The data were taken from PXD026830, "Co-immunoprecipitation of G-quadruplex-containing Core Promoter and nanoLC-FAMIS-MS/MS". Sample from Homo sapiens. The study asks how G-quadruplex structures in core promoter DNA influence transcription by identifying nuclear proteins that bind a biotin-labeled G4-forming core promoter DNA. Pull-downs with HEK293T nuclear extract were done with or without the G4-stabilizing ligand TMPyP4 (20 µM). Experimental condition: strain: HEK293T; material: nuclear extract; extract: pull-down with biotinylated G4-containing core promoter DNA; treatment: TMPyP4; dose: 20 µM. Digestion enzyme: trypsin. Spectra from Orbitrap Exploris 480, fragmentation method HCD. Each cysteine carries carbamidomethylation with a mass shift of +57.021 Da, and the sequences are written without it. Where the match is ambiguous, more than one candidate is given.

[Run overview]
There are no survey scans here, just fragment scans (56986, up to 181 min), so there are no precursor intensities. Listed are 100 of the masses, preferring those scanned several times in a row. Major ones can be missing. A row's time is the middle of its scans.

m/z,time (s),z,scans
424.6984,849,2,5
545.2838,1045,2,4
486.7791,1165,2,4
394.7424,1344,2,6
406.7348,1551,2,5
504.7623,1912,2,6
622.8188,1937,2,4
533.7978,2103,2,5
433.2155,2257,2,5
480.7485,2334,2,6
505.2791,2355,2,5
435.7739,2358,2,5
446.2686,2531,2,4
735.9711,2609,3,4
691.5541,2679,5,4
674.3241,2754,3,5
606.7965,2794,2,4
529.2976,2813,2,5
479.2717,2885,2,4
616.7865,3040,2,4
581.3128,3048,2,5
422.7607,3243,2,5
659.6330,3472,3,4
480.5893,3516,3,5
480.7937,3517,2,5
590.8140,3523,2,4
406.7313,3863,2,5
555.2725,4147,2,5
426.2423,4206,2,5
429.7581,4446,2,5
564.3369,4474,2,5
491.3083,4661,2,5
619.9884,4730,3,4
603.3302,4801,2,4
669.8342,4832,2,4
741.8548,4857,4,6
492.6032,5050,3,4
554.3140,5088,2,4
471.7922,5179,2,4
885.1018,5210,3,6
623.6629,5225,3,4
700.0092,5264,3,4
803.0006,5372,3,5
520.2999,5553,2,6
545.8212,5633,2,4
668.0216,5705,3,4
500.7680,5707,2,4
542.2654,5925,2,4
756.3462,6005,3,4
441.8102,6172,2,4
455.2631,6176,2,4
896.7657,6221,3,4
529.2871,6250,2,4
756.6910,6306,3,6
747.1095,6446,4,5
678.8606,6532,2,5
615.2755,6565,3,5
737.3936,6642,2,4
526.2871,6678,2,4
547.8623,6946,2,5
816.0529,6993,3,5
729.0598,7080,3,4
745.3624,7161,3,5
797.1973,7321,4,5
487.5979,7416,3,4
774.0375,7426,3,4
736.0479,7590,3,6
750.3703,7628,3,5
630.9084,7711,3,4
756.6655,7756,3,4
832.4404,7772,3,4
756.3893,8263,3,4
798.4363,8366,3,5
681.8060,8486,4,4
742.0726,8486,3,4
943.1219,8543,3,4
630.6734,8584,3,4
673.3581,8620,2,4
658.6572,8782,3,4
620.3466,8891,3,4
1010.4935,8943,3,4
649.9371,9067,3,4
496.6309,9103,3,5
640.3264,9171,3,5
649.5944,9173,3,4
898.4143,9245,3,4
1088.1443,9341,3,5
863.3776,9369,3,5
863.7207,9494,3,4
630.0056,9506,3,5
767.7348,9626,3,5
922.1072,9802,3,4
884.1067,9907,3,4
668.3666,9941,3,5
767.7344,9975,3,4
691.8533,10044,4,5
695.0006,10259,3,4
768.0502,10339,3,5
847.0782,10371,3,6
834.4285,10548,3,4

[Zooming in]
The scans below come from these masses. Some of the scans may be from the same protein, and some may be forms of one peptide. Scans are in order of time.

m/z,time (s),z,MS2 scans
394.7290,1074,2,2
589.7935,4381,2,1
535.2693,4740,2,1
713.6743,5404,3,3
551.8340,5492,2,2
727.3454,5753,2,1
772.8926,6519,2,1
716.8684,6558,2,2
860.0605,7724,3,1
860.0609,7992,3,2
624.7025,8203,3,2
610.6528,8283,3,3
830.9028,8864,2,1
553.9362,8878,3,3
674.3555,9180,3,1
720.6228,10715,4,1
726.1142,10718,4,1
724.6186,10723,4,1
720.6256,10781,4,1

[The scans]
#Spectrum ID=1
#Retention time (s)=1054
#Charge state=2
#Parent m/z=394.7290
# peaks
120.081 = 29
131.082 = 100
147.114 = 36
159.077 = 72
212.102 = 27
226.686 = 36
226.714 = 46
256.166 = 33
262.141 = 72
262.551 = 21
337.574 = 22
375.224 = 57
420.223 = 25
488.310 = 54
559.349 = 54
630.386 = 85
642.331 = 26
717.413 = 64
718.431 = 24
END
Fragment matches:
147.114,y1
262.141,y2
375.224,y3
488.310,y4
559.349,y5
630.386,y6
717.413,y7
159.077,b2
212.102,b3-H2O
131.082,a2
256.166,int(AAL)
Proposed peptide: ASAALLDK (99%)
Source protein: U3 small nucleolar ribonucleoprotein protein IMP3 (IMP3, Q9NV31)

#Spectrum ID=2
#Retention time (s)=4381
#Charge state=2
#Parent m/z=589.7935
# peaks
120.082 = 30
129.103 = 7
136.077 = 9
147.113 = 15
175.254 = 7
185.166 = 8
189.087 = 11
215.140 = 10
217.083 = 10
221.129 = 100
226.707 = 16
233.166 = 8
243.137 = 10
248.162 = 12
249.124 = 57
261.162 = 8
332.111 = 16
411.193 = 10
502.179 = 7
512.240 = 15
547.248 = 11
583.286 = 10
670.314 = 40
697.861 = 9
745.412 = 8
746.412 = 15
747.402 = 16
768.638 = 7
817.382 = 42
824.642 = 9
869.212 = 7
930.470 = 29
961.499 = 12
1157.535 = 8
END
Fragment matches:
147.113,y1
248.162,y2
411.193,y3
512.240,y4
583.286,y5
670.314,y6
817.382,y7
930.470,y8
249.124,b2
129.103,y1-H2O
221.129,a2
233.166,int(FL-CO)
261.162,int(FL)
120.082,immonium F
Proposed peptide: TFLFSATM(diox)TK (90%)
Source protein: Probable ATP-dependent RNA helicase DDX47 (DDX47, Q9H0S4)

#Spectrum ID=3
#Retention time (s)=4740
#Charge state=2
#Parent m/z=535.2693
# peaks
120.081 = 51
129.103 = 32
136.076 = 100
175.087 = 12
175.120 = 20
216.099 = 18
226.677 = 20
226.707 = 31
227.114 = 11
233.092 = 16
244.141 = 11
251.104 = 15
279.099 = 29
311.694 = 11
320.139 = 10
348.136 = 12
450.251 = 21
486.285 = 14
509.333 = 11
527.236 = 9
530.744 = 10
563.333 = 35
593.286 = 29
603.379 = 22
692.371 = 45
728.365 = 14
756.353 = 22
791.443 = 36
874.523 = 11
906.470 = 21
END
Fragment matches:
175.120,y1
450.251,y3
563.333,y4
692.371,y5
791.443,y6
906.470,y7
279.099,b2
251.104,a2
120.081,immonium F
136.076,immonium Y
Proposed peptide: YDVELFQR (99%)
Source protein: Probable ATP-dependent RNA helicase DDX47 (DDX47, Q9H0S4)

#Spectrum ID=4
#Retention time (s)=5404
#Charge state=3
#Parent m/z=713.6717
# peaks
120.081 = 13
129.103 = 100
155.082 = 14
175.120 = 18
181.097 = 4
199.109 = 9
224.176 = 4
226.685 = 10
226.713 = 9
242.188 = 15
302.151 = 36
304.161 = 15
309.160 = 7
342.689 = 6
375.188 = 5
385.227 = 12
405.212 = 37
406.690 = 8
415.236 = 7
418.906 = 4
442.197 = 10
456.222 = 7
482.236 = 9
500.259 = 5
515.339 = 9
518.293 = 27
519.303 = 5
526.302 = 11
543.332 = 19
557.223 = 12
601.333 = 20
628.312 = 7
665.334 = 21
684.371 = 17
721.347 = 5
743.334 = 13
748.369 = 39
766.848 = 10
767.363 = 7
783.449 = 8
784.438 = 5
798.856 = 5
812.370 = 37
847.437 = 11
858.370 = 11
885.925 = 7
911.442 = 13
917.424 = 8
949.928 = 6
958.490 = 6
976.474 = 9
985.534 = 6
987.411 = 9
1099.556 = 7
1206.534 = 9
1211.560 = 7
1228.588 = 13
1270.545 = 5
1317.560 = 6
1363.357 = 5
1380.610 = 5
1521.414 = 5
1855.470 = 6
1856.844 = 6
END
Fragment matches:
175.120,y1
304.161,y2
405.212,y3
518.293,y4
665.334,y5
812.370,y6
406.690,y6++
911.442,y7
456.222,y7++
1270.545,y10
798.856,y13++
242.188,b2
543.332,b5
1099.556,b10
1228.588,b11
601.333,y5-CH4SO
748.369,y6-CH4SO
847.437,y7-CH4SO
1206.534,y10-CH4SO
1380.610,y11-H2O
224.176,b2-H2O
526.302,b5-NH3
1211.560,b11-NH3
515.339,a5
302.151,int(PGF)
415.236,int(LPGF)
442.197,int(PTQD)
557.223,int(PTQDD)
628.312,int(PGFPTQ)
120.081,immonium F
Proposed peptide: KLPGFPTQDDEVM(ox)M(ox)LTER (99%)
Source protein: Probable ATP-dependent RNA helicase DDX47 (DDX47, Q9H0S4)

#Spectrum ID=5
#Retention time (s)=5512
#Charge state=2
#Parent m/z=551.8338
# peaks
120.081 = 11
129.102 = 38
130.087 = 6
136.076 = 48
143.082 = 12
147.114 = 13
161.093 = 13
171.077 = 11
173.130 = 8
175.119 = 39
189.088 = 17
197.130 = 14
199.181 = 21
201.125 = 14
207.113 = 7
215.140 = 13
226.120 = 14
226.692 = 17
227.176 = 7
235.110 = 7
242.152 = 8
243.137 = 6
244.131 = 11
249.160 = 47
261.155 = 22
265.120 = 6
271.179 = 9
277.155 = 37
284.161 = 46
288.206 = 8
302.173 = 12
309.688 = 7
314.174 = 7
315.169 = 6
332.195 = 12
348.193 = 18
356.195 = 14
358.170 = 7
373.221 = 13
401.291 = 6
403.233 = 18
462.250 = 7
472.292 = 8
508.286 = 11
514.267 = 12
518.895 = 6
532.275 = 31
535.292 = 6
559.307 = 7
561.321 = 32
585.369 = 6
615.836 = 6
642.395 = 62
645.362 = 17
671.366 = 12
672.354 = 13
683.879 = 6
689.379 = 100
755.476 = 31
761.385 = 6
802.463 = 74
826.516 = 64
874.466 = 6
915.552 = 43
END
Fragment matches:
175.119,y1
373.221,y3
472.292,y4
585.369,y5
642.395,y6
755.476,y7
826.516,y8
277.155,b2
348.193,b3
356.195,y3-NH3
249.160,a2
242.152,int(ALG)
136.076,immonium Y
Proposed peptide: LYALGLVPTR (99%)
Source protein: U3 small nucleolar ribonucleoprotein protein IMP3 (IMP3, Q9NV31)

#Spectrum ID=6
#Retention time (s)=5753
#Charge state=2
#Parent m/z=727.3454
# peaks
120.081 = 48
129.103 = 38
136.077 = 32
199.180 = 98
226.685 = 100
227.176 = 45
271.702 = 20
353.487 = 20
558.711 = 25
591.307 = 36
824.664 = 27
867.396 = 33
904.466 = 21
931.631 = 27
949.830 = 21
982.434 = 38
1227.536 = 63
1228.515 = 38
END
Fragment matches:
591.307,y5
867.396,y7
982.434,y8
1227.536,y10
227.176,b2
129.103,y1-H2O
199.180,a2
120.081,immonium F
Proposed peptide: ILNMDFETEVDK (90%)
Source protein: Probable ATP-dependent RNA helicase DDX47 (DDX47, Q9H0S4)

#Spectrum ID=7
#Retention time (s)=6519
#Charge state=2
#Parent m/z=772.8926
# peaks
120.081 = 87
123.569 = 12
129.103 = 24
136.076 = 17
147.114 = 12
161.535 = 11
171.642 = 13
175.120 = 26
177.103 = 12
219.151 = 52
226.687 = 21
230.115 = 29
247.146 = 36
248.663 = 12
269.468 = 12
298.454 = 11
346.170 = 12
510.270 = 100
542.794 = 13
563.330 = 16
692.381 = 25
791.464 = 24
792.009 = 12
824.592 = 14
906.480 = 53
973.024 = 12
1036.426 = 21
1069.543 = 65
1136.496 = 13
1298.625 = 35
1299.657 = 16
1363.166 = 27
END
Relative to scan 3, the neutral mass is about 475.25 Da heavier. Recurring here: scan 3's y1, y4, y5 and y7.
Fragment matches:
175.120,y1
563.330,y4
692.381,y5
906.480,y7
1069.543,y8
1298.625,y10
247.146,b2
219.151,a2
230.115,int(TQ)
120.081,immonium F
136.076,immonium Y
Proposed peptide: FVTQYDVELFQR (99%)
Source protein: Probable ATP-dependent RNA helicase DDX47 (DDX47, Q9H0S4)

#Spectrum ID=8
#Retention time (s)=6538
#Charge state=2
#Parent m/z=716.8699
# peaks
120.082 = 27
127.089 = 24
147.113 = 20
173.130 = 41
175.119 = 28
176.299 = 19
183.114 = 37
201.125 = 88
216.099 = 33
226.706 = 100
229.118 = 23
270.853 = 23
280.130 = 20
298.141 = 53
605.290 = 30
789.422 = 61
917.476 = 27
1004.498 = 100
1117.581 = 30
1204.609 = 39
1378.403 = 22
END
Fragment matches:
175.119,y1
605.290,y5
789.422,y7
917.476,y8
1004.498,y9
1117.581,y10
1204.609,y11
229.118,b2
298.141,b3-H2O
201.125,a2
216.099,int(SQ)
Proposed peptide: EVSLSQALEDVSR (99%)
Source protein: Nuclear receptor coactivator 5 (NCOA5, Q9HCD5)

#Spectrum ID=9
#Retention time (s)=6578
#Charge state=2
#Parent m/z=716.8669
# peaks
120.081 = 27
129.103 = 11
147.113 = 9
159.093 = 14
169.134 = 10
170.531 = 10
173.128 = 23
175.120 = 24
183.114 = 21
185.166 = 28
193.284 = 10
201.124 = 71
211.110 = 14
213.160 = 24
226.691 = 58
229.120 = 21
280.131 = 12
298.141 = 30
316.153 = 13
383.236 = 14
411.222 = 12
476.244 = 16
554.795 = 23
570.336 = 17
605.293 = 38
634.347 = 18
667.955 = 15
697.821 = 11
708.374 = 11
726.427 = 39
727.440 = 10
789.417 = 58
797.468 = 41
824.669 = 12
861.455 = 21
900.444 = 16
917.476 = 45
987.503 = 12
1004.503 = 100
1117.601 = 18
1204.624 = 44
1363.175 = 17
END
The same precursor as scan 8. Shared peaks include that scan's b2, y1, y5, y7, y8, y9, y10 and y11.
Fragment matches:
175.120,y1
605.293,y5
789.417,y7
917.476,y8
1004.503,y9
1117.601,y10
1204.624,y11
229.120,b2
316.153,b3
900.444,y8-NH3
211.110,b2-H2O
298.141,b3-H2O
411.222,b4-H2O
201.124,a2
Proposed peptide: EVSLSQALEDVSR (99%)
Source protein: Nuclear receptor coactivator 5 (NCOA5, Q9HCD5)

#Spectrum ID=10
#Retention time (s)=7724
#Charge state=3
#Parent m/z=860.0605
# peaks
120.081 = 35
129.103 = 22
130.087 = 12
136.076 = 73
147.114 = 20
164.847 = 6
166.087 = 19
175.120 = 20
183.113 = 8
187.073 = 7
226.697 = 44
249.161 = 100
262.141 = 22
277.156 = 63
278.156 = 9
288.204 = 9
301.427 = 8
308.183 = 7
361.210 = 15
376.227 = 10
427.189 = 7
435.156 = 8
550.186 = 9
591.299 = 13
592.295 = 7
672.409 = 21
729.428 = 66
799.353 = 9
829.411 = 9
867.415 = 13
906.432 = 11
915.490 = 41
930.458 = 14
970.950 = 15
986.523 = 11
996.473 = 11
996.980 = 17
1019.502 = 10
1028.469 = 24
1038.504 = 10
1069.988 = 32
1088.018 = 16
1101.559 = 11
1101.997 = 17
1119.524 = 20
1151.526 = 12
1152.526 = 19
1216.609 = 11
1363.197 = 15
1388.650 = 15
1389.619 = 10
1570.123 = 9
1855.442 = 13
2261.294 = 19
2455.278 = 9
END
Fragment matches:
147.114,y1
262.141,y2
361.210,y3
591.299,y5
867.415,y7
906.432,y15++
970.950,y16++
1028.469,y17++
1101.997,y18++
1151.526,y19++
277.156,b2
376.227,b3
129.103,y1-H2O
130.087,y1-NH3
996.473,y17-CH4SO++
1069.988,y18-CH4SO++
1119.524,y19-CH4SO++
249.161,a2
187.073,int(AD)
120.081,immonium F
136.076,immonium Y
996.980,y17-CH4SO++ M+1
Proposed peptide: YLVM(ox)DEADRILNM(ox)DFETEVDK (99%)
Source protein: Probable ATP-dependent RNA helicase DDX47 (DDX47, Q9H0S4)

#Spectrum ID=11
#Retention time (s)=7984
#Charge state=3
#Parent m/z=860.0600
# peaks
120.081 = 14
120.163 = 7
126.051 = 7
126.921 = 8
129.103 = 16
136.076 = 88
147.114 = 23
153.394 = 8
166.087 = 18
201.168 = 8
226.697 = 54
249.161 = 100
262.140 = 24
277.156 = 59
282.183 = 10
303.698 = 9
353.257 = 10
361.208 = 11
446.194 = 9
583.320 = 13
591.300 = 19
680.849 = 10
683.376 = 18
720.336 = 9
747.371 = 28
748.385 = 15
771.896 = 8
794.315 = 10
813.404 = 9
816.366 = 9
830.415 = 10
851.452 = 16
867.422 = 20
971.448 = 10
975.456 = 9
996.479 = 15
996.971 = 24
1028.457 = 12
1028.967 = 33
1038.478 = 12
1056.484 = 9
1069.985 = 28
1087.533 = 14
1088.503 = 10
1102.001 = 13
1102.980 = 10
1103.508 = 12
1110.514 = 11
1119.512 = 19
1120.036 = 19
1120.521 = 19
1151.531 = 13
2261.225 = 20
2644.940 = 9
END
The same precursor as scan 10, but 4 min later. Shared peaks include that scan's y1, y2, y3, y5, y7, y17++, y18++ and y19++.
Fragment matches:
147.114,y1
262.140,y2
361.208,y3
591.300,y5
720.336,y6
867.422,y7
813.404,y13++
1028.457,y17++
1102.001,y18++
1151.531,y19++
277.156,b2
129.103,y1-H2O
1069.985,y18-CH4SO++
249.161,a2
120.081,immonium F
136.076,immonium Y
Proposed peptide: YLVM(ox)DEADRILNM(ox)DFETEVDK (99%)
Source protein: Probable ATP-dependent RNA helicase DDX47 (DDX47, Q9H0S4)

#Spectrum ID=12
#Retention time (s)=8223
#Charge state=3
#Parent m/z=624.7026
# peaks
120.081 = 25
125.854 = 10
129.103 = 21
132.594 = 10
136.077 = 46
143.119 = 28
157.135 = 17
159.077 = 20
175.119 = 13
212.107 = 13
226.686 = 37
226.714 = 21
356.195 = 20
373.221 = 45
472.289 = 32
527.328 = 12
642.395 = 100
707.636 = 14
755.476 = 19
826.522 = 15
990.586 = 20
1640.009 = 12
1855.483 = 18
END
Compared with scan 5, this peptide measures about 769.43 Da heavier. The peaks in common include scan 5's y1, y3, y4, y6, y7 and y8.
Fragment matches:
175.119,y1
373.221,y3
472.289,y4
642.395,y6
755.476,y7
826.522,y8
159.077,b2
527.328,b6
356.195,y3-NH3
136.077,immonium Y
Proposed peptide: ASAALLDKLYALGLVPTR (90%)
Source protein: U3 small nucleolar ribonucleoprotein protein IMP3 (IMP3, Q9NV31)

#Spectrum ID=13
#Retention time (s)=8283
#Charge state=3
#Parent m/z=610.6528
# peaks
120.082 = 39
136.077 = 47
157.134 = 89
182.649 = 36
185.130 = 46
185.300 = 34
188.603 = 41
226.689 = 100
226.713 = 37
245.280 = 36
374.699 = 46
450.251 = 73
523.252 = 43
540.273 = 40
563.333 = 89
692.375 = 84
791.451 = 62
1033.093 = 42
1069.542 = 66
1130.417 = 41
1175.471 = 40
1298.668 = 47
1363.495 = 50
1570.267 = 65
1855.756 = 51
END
Against scan 7, this peptide measures about 285.17 Da heavier. Recurring here: that scan's y4, y5 and y8.
Fragment matches:
450.251,y3
563.333,y4
692.375,y5
791.451,y6
1069.542,y8
1298.668,y10
185.130,b2
157.134,a2
120.082,immonium F
136.077,immonium Y
Proposed peptide: AITFVTQYDVELFQR (90%)
Source protein: Probable ATP-dependent RNA helicase DDX47 (DDX47, Q9H0S4)

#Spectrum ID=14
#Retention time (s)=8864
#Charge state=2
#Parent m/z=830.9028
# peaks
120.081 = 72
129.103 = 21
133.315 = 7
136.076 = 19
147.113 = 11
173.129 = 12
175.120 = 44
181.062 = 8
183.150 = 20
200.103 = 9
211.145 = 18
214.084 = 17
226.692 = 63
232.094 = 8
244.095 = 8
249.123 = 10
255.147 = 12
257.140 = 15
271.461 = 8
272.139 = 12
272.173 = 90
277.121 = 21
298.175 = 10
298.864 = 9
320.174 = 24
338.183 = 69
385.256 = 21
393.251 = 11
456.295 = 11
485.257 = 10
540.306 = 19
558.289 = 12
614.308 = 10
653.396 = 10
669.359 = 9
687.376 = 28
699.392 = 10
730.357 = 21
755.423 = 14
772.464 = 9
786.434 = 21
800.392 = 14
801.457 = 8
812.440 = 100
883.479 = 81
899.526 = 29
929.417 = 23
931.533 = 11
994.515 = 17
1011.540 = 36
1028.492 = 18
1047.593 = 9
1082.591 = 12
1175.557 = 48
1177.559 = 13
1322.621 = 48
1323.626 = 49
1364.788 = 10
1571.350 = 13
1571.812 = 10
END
Fragment matches:
175.120,y1
929.417,y6
1028.492,y7
1175.557,y8
730.357,y10++
338.183,b3
485.257,b4
1322.621,b10
320.174,b3-H2O
614.308,b5-H2O
173.129,a2
120.081,immonium F
136.076,immonium Y
1323.626,b10 M+1
Proposed peptide: SLHFFVEWFEYR as its M+1 isotope (99%)
Source protein: Centromere protein P (CENPP, Q6IPU0)

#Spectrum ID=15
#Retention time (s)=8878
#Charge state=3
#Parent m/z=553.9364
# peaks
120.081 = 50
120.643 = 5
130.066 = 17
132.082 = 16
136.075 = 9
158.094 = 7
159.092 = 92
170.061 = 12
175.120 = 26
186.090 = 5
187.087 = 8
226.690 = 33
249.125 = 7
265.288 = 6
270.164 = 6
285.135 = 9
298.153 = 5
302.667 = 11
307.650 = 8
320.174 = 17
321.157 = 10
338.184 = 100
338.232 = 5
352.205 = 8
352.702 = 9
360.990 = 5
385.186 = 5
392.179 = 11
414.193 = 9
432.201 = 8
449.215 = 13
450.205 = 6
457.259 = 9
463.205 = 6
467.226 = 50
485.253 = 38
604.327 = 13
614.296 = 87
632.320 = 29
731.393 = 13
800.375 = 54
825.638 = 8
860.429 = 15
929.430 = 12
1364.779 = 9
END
Fragment matches:
175.120,y1
467.226,y3
614.296,y4
307.650,y4++
800.375,y5
338.184,b3
485.253,b4
632.320,b5
731.393,b6
860.429,b7
158.094,y1-NH3
321.157,y2-NH3
449.215,y3-H2O
450.205,y3-NH3
392.179,y5-NH3++
320.174,b3-H2O
457.259,a4
604.327,a5
285.135,int(HF)
120.081,immonium F
136.075,immonium Y
159.092,immonium W
Proposed peptide: SLHFFVEWFEYR (99%)
Source protein: Centromere protein P (CENPP, Q6IPU0)

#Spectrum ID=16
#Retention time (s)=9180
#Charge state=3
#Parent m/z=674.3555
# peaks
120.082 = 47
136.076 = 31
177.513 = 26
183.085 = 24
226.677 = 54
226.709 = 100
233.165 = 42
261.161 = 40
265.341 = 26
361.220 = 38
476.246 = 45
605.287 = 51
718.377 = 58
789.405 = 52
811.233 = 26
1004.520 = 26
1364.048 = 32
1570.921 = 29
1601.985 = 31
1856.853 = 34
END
Relative to scan 8, the neutral mass is about 588.32 Da heavier. The peaks in common include scan 8's y5, y7 and y9.
Fragment matches:
361.220,y3
476.246,y4
605.287,y5
789.405,y7
1004.520,y9
261.161,b2
718.377,b6
233.165,a2
120.082,immonium F
Proposed peptide: IFLNTEVSLSQALEDVSR (90%)
Source protein: Nuclear receptor coactivator 5 (NCOA5, Q9HCD5)

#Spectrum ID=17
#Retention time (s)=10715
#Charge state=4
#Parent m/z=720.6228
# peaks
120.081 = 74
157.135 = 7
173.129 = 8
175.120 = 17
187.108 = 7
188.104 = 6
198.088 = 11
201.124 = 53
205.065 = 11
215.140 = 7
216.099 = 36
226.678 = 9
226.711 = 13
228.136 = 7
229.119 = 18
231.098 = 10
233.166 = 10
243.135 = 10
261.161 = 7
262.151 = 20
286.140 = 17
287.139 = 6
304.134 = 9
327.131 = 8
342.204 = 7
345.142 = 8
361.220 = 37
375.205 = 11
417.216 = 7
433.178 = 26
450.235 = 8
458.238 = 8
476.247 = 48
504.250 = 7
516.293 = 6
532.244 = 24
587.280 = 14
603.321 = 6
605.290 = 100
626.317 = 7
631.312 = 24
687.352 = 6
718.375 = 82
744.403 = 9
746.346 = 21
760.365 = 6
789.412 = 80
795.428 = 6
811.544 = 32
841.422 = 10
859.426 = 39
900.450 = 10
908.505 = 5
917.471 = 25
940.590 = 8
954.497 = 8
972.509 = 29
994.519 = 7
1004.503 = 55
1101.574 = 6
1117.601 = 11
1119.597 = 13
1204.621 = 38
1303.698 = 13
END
Compared with scan 16, the neutral mass is about 858.42 Da heavier. Recurring here: that scan's y3, y4, y5, y7 and y9.
Fragment matches:
175.120,y1
262.151,y2
361.220,y3
476.247,y4
605.290,y5
718.375,y6
789.412,y7
917.471,y8
1004.503,y9
1204.621,y11
1303.698,y12
954.497,y17++
229.119,b2
286.140,b3
433.178,b4
532.244,b5
631.312,b6
746.346,b7
859.426,b8
972.509,b9
458.238,y4-H2O
587.280,y5-H2O
900.450,y8-NH3
450.235,y8-H2O++
795.428,b8-CH4SO
841.422,b8-H2O
908.505,b9-CH4SO
1101.574,b10-H2O
201.124,a2
504.250,a5
603.321,a6
187.108,int(VS)
188.104,int(NT-CO)
198.088,int(NT-H2O)
205.065,int(GM(ox))
215.140,int(LE-CO)
216.099,int(NT)
228.136,int(LN)
231.098,int(TE)
233.166,int(IF-CO)
243.135,int(LE)
261.161,int(IF)
304.134,int(GM(ox)V)
327.131,int(NTE-H2O)
342.204,int(DLI)
345.142,int(NTE)
375.205,int(FLN)
417.216,int(LGM(ox)V)
120.081,immonium F
Proposed peptide: DLGM(ox)VVDLIFLNTEVSLSQALEDVSR (99%)
Source protein: Nuclear receptor coactivator 5 (NCOA5, Q9HCD5)

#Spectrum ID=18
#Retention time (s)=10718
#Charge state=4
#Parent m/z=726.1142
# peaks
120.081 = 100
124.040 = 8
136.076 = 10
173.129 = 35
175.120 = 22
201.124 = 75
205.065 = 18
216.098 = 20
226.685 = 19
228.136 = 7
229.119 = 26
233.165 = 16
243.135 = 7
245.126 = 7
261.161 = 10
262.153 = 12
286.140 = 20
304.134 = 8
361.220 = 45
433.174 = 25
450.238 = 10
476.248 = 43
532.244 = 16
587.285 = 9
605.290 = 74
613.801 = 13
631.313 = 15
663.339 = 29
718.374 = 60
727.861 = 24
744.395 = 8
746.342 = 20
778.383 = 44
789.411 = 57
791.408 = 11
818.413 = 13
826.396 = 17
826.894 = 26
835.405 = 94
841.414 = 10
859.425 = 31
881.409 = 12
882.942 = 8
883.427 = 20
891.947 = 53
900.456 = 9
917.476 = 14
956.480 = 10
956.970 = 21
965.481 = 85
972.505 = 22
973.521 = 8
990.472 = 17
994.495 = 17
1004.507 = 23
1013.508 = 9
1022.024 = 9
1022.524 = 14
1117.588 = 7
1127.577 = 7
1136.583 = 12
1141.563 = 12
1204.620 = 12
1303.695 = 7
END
Against scan 17, this peptide measures about 21.97 Da heavier. The peaks in common include that scan's y4, y5, y6, y7, y8, y9, y11 and y12. Moved by the same mass, divided by the ion's charge: that scan's y17++ to 965.481.
Fragment matches:
175.120,y1
262.153,y2
361.220,y3
476.248,y4
605.290,y5
718.374,y6
789.411,y7
917.476,y8
1004.507,y9
1117.588,y10
1204.620,y11
1303.695,y12
727.861,y13++
778.383,y14++
835.405,y15++
891.947,y16++
965.481,y17++
1022.024,y18++
229.119,b2
286.140,b3
433.174,b4
532.244,b5
631.313,b6
746.342,b7
859.425,b8
972.505,b9
245.126,y2-NH3
587.285,y5-H2O
450.238,y8-H2O++
826.396,y15-H2O++
826.894,y15-NH3++
882.942,y16-H2O++
883.427,y16-NH3++
956.480,y17-H2O++
956.970,y17-NH3++
1013.508,y18-NH3++
1127.577,y20-NH3++
841.414,b8-H2O
201.124,a2
205.065,int(GM(ox))
216.098,int(NT)
228.136,int(LN)
233.165,int(IF-CO)
243.135,int(LE)
261.161,int(IF)
304.134,int(GM(ox)V)
120.081,immonium F
1022.524,y18++ M+1
Proposed peptide: DLGM(ox)VVDLIFLNTEVSLSQALEDVSR with a sodium ion in place of a proton (+21.982 Da); the site is not settled (90%)
Source protein: Nuclear receptor coactivator 5 (NCOA5, Q9HCD5)

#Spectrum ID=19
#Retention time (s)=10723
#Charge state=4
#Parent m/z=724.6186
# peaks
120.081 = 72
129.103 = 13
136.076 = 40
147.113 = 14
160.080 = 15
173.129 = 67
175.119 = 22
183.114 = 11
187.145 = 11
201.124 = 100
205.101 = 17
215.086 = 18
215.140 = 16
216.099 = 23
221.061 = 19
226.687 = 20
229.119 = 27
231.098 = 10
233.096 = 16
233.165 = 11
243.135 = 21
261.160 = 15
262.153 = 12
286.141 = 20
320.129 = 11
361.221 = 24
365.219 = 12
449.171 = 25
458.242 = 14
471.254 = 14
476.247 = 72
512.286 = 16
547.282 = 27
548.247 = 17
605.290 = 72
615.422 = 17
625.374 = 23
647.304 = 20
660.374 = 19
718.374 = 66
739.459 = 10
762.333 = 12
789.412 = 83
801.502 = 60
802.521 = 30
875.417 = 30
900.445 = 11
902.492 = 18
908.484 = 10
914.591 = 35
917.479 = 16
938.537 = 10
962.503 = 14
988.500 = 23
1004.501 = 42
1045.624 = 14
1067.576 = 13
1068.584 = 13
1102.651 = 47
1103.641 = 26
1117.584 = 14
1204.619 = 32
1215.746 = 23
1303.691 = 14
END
Compared with scan 17, the neutral mass is about 15.98 Da heavier. Shared peaks include scan 17's y4, y5, y6, y7, y8, y9, y11 and y12. Moved by the same mass: that scan's b4 to 449.171, b6 to 647.304, b7 to 762.333, b8 to 875.417, b9 to 988.500.
Fragment matches:
175.119,y1
262.153,y2
361.221,y3
476.247,y4
605.290,y5
718.374,y6
789.412,y7
917.479,y8
1004.501,y9
1117.584,y10
1204.619,y11
1303.691,y12
1067.576,y19++
229.119,b2
286.141,b3
449.171,b4
548.247,b5
647.304,b6
762.333,b7
875.417,b8
988.500,b9
458.242,y4-H2O
900.445,y8-NH3
201.124,a2
215.140,int(LE-CO)
216.099,int(NT)
221.061,int(GM(diox))
231.098,int(TE)
233.165,int(IF-CO)
243.135,int(LE)
261.160,int(IF)
320.129,int(GM(diox)V)
120.081,immonium F
Proposed peptide: DLGM(diox)VVDLIFLNTEVSLSQALEDVSR (90%)
Source protein: Nuclear receptor coactivator 5 (NCOA5, Q9HCD5)

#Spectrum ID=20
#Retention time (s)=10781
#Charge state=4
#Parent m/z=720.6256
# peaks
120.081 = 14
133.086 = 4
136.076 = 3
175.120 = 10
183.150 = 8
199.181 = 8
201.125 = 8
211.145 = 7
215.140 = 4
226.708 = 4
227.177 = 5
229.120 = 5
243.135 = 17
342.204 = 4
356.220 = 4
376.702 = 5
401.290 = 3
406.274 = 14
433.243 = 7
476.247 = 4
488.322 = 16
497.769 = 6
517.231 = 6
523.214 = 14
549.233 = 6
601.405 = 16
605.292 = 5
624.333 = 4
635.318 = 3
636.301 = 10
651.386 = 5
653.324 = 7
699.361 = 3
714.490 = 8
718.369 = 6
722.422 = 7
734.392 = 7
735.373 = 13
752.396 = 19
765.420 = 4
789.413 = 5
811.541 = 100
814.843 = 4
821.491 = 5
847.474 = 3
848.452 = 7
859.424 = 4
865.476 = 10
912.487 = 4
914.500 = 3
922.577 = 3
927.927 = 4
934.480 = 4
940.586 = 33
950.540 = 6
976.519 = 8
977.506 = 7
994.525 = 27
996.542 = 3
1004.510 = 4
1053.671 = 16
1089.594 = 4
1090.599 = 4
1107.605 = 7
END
The same precursor as scan 17. Shared peaks include that scan's b2, b8, y1, y4, y5, y6, y7 and y9.
Fragment matches:
175.120,y1
476.247,y4
605.292,y5
718.369,y6
789.413,y7
1004.510,y9
229.120,b2
859.424,b8
201.125,a2
120.081,immonium F
Proposed peptide: DLGM(ox)VVDLIFLNTEVSLSQALEDVSR (90%)
Source protein: Nuclear receptor coactivator 5 (NCOA5, Q9HCD5)
Further peaks fit a co-eluting peptide: QPENALVLELLEPLLSIIR (3+, m/z 720.76): y3 401.290, y4 488.322, y5 601.405, b6 653.324, y6 714.490, b7 752.396, y7 811.541, b8 865.476, y8 940.586, b9 994.525, y9 1053.671, b10 1107.605

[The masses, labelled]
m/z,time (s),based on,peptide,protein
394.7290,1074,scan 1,ASAALLDK,IMP3
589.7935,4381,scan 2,TFLFSATM(diox)TK,DDX47
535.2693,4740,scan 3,YDVELFQR,DDX47
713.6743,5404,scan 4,KLPGFPTQDDEVM(ox)M(ox)LTER,DDX47
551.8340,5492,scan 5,LYALGLVPTR,IMP3
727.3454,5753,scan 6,ILNMDFETEVDK,DDX47
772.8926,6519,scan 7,FVTQYDVELFQR,DDX47
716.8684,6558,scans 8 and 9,EVSLSQALEDVSR,NCOA5
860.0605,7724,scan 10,YLVM(ox)DEADRILNM(ox)DFETEVDK,DDX47
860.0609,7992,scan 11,YLVM(ox)DEADRILNM(ox)DFETEVDK,DDX47
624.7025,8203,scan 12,ASAALLDKLYALGLVPTR,IMP3
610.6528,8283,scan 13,AITFVTQYDVELFQR,DDX47
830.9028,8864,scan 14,SLHFFVEWFEYR as its M+1 isotope,CENPP
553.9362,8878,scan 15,SLHFFVEWFEYR,CENPP
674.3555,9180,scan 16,IFLNTEVSLSQALEDVSR,NCOA5
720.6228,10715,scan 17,DLGM(ox)VVDLIFLNTEVSLSQALEDVSR,NCOA5
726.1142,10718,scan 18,DLGM(ox)VVDLIFLNTEVSLSQALEDVSR with a sodium ion in place of a proton (+21.982 Da); the site is not settled,NCOA5
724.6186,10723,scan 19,DLGM(diox)VVDLIFLNTEVSLSQALEDVSR,NCOA5
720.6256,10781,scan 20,DLGM(ox)VVDLIFLNTEVSLSQALEDVSR,NCOA5

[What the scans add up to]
- Scans 1, 5 and 12: 3 peptides of U3 small nucleolar ribonucleoprotein protein IMP3 (IMP3, Q9NV31). These scans cover residues 75-92 of its 184 residues.
- Scans 2, 3, 4, 6, 7, 10, 11 and 13: 7 peptides of Probable ATP-dependent RNA helicase DDX47 (DDX47, Q9H0S4). These scans cover residues 170-190, 201-210, 363-377 and 385-402 of its 455 residues.
- Scans 8, 9, 16, 17, 18, 19 and 20: 3 peptides of Nuclear receptor coactivator 5 (NCOA5, Q9HCD5). These scans cover residues 222-247 of its 579 residues.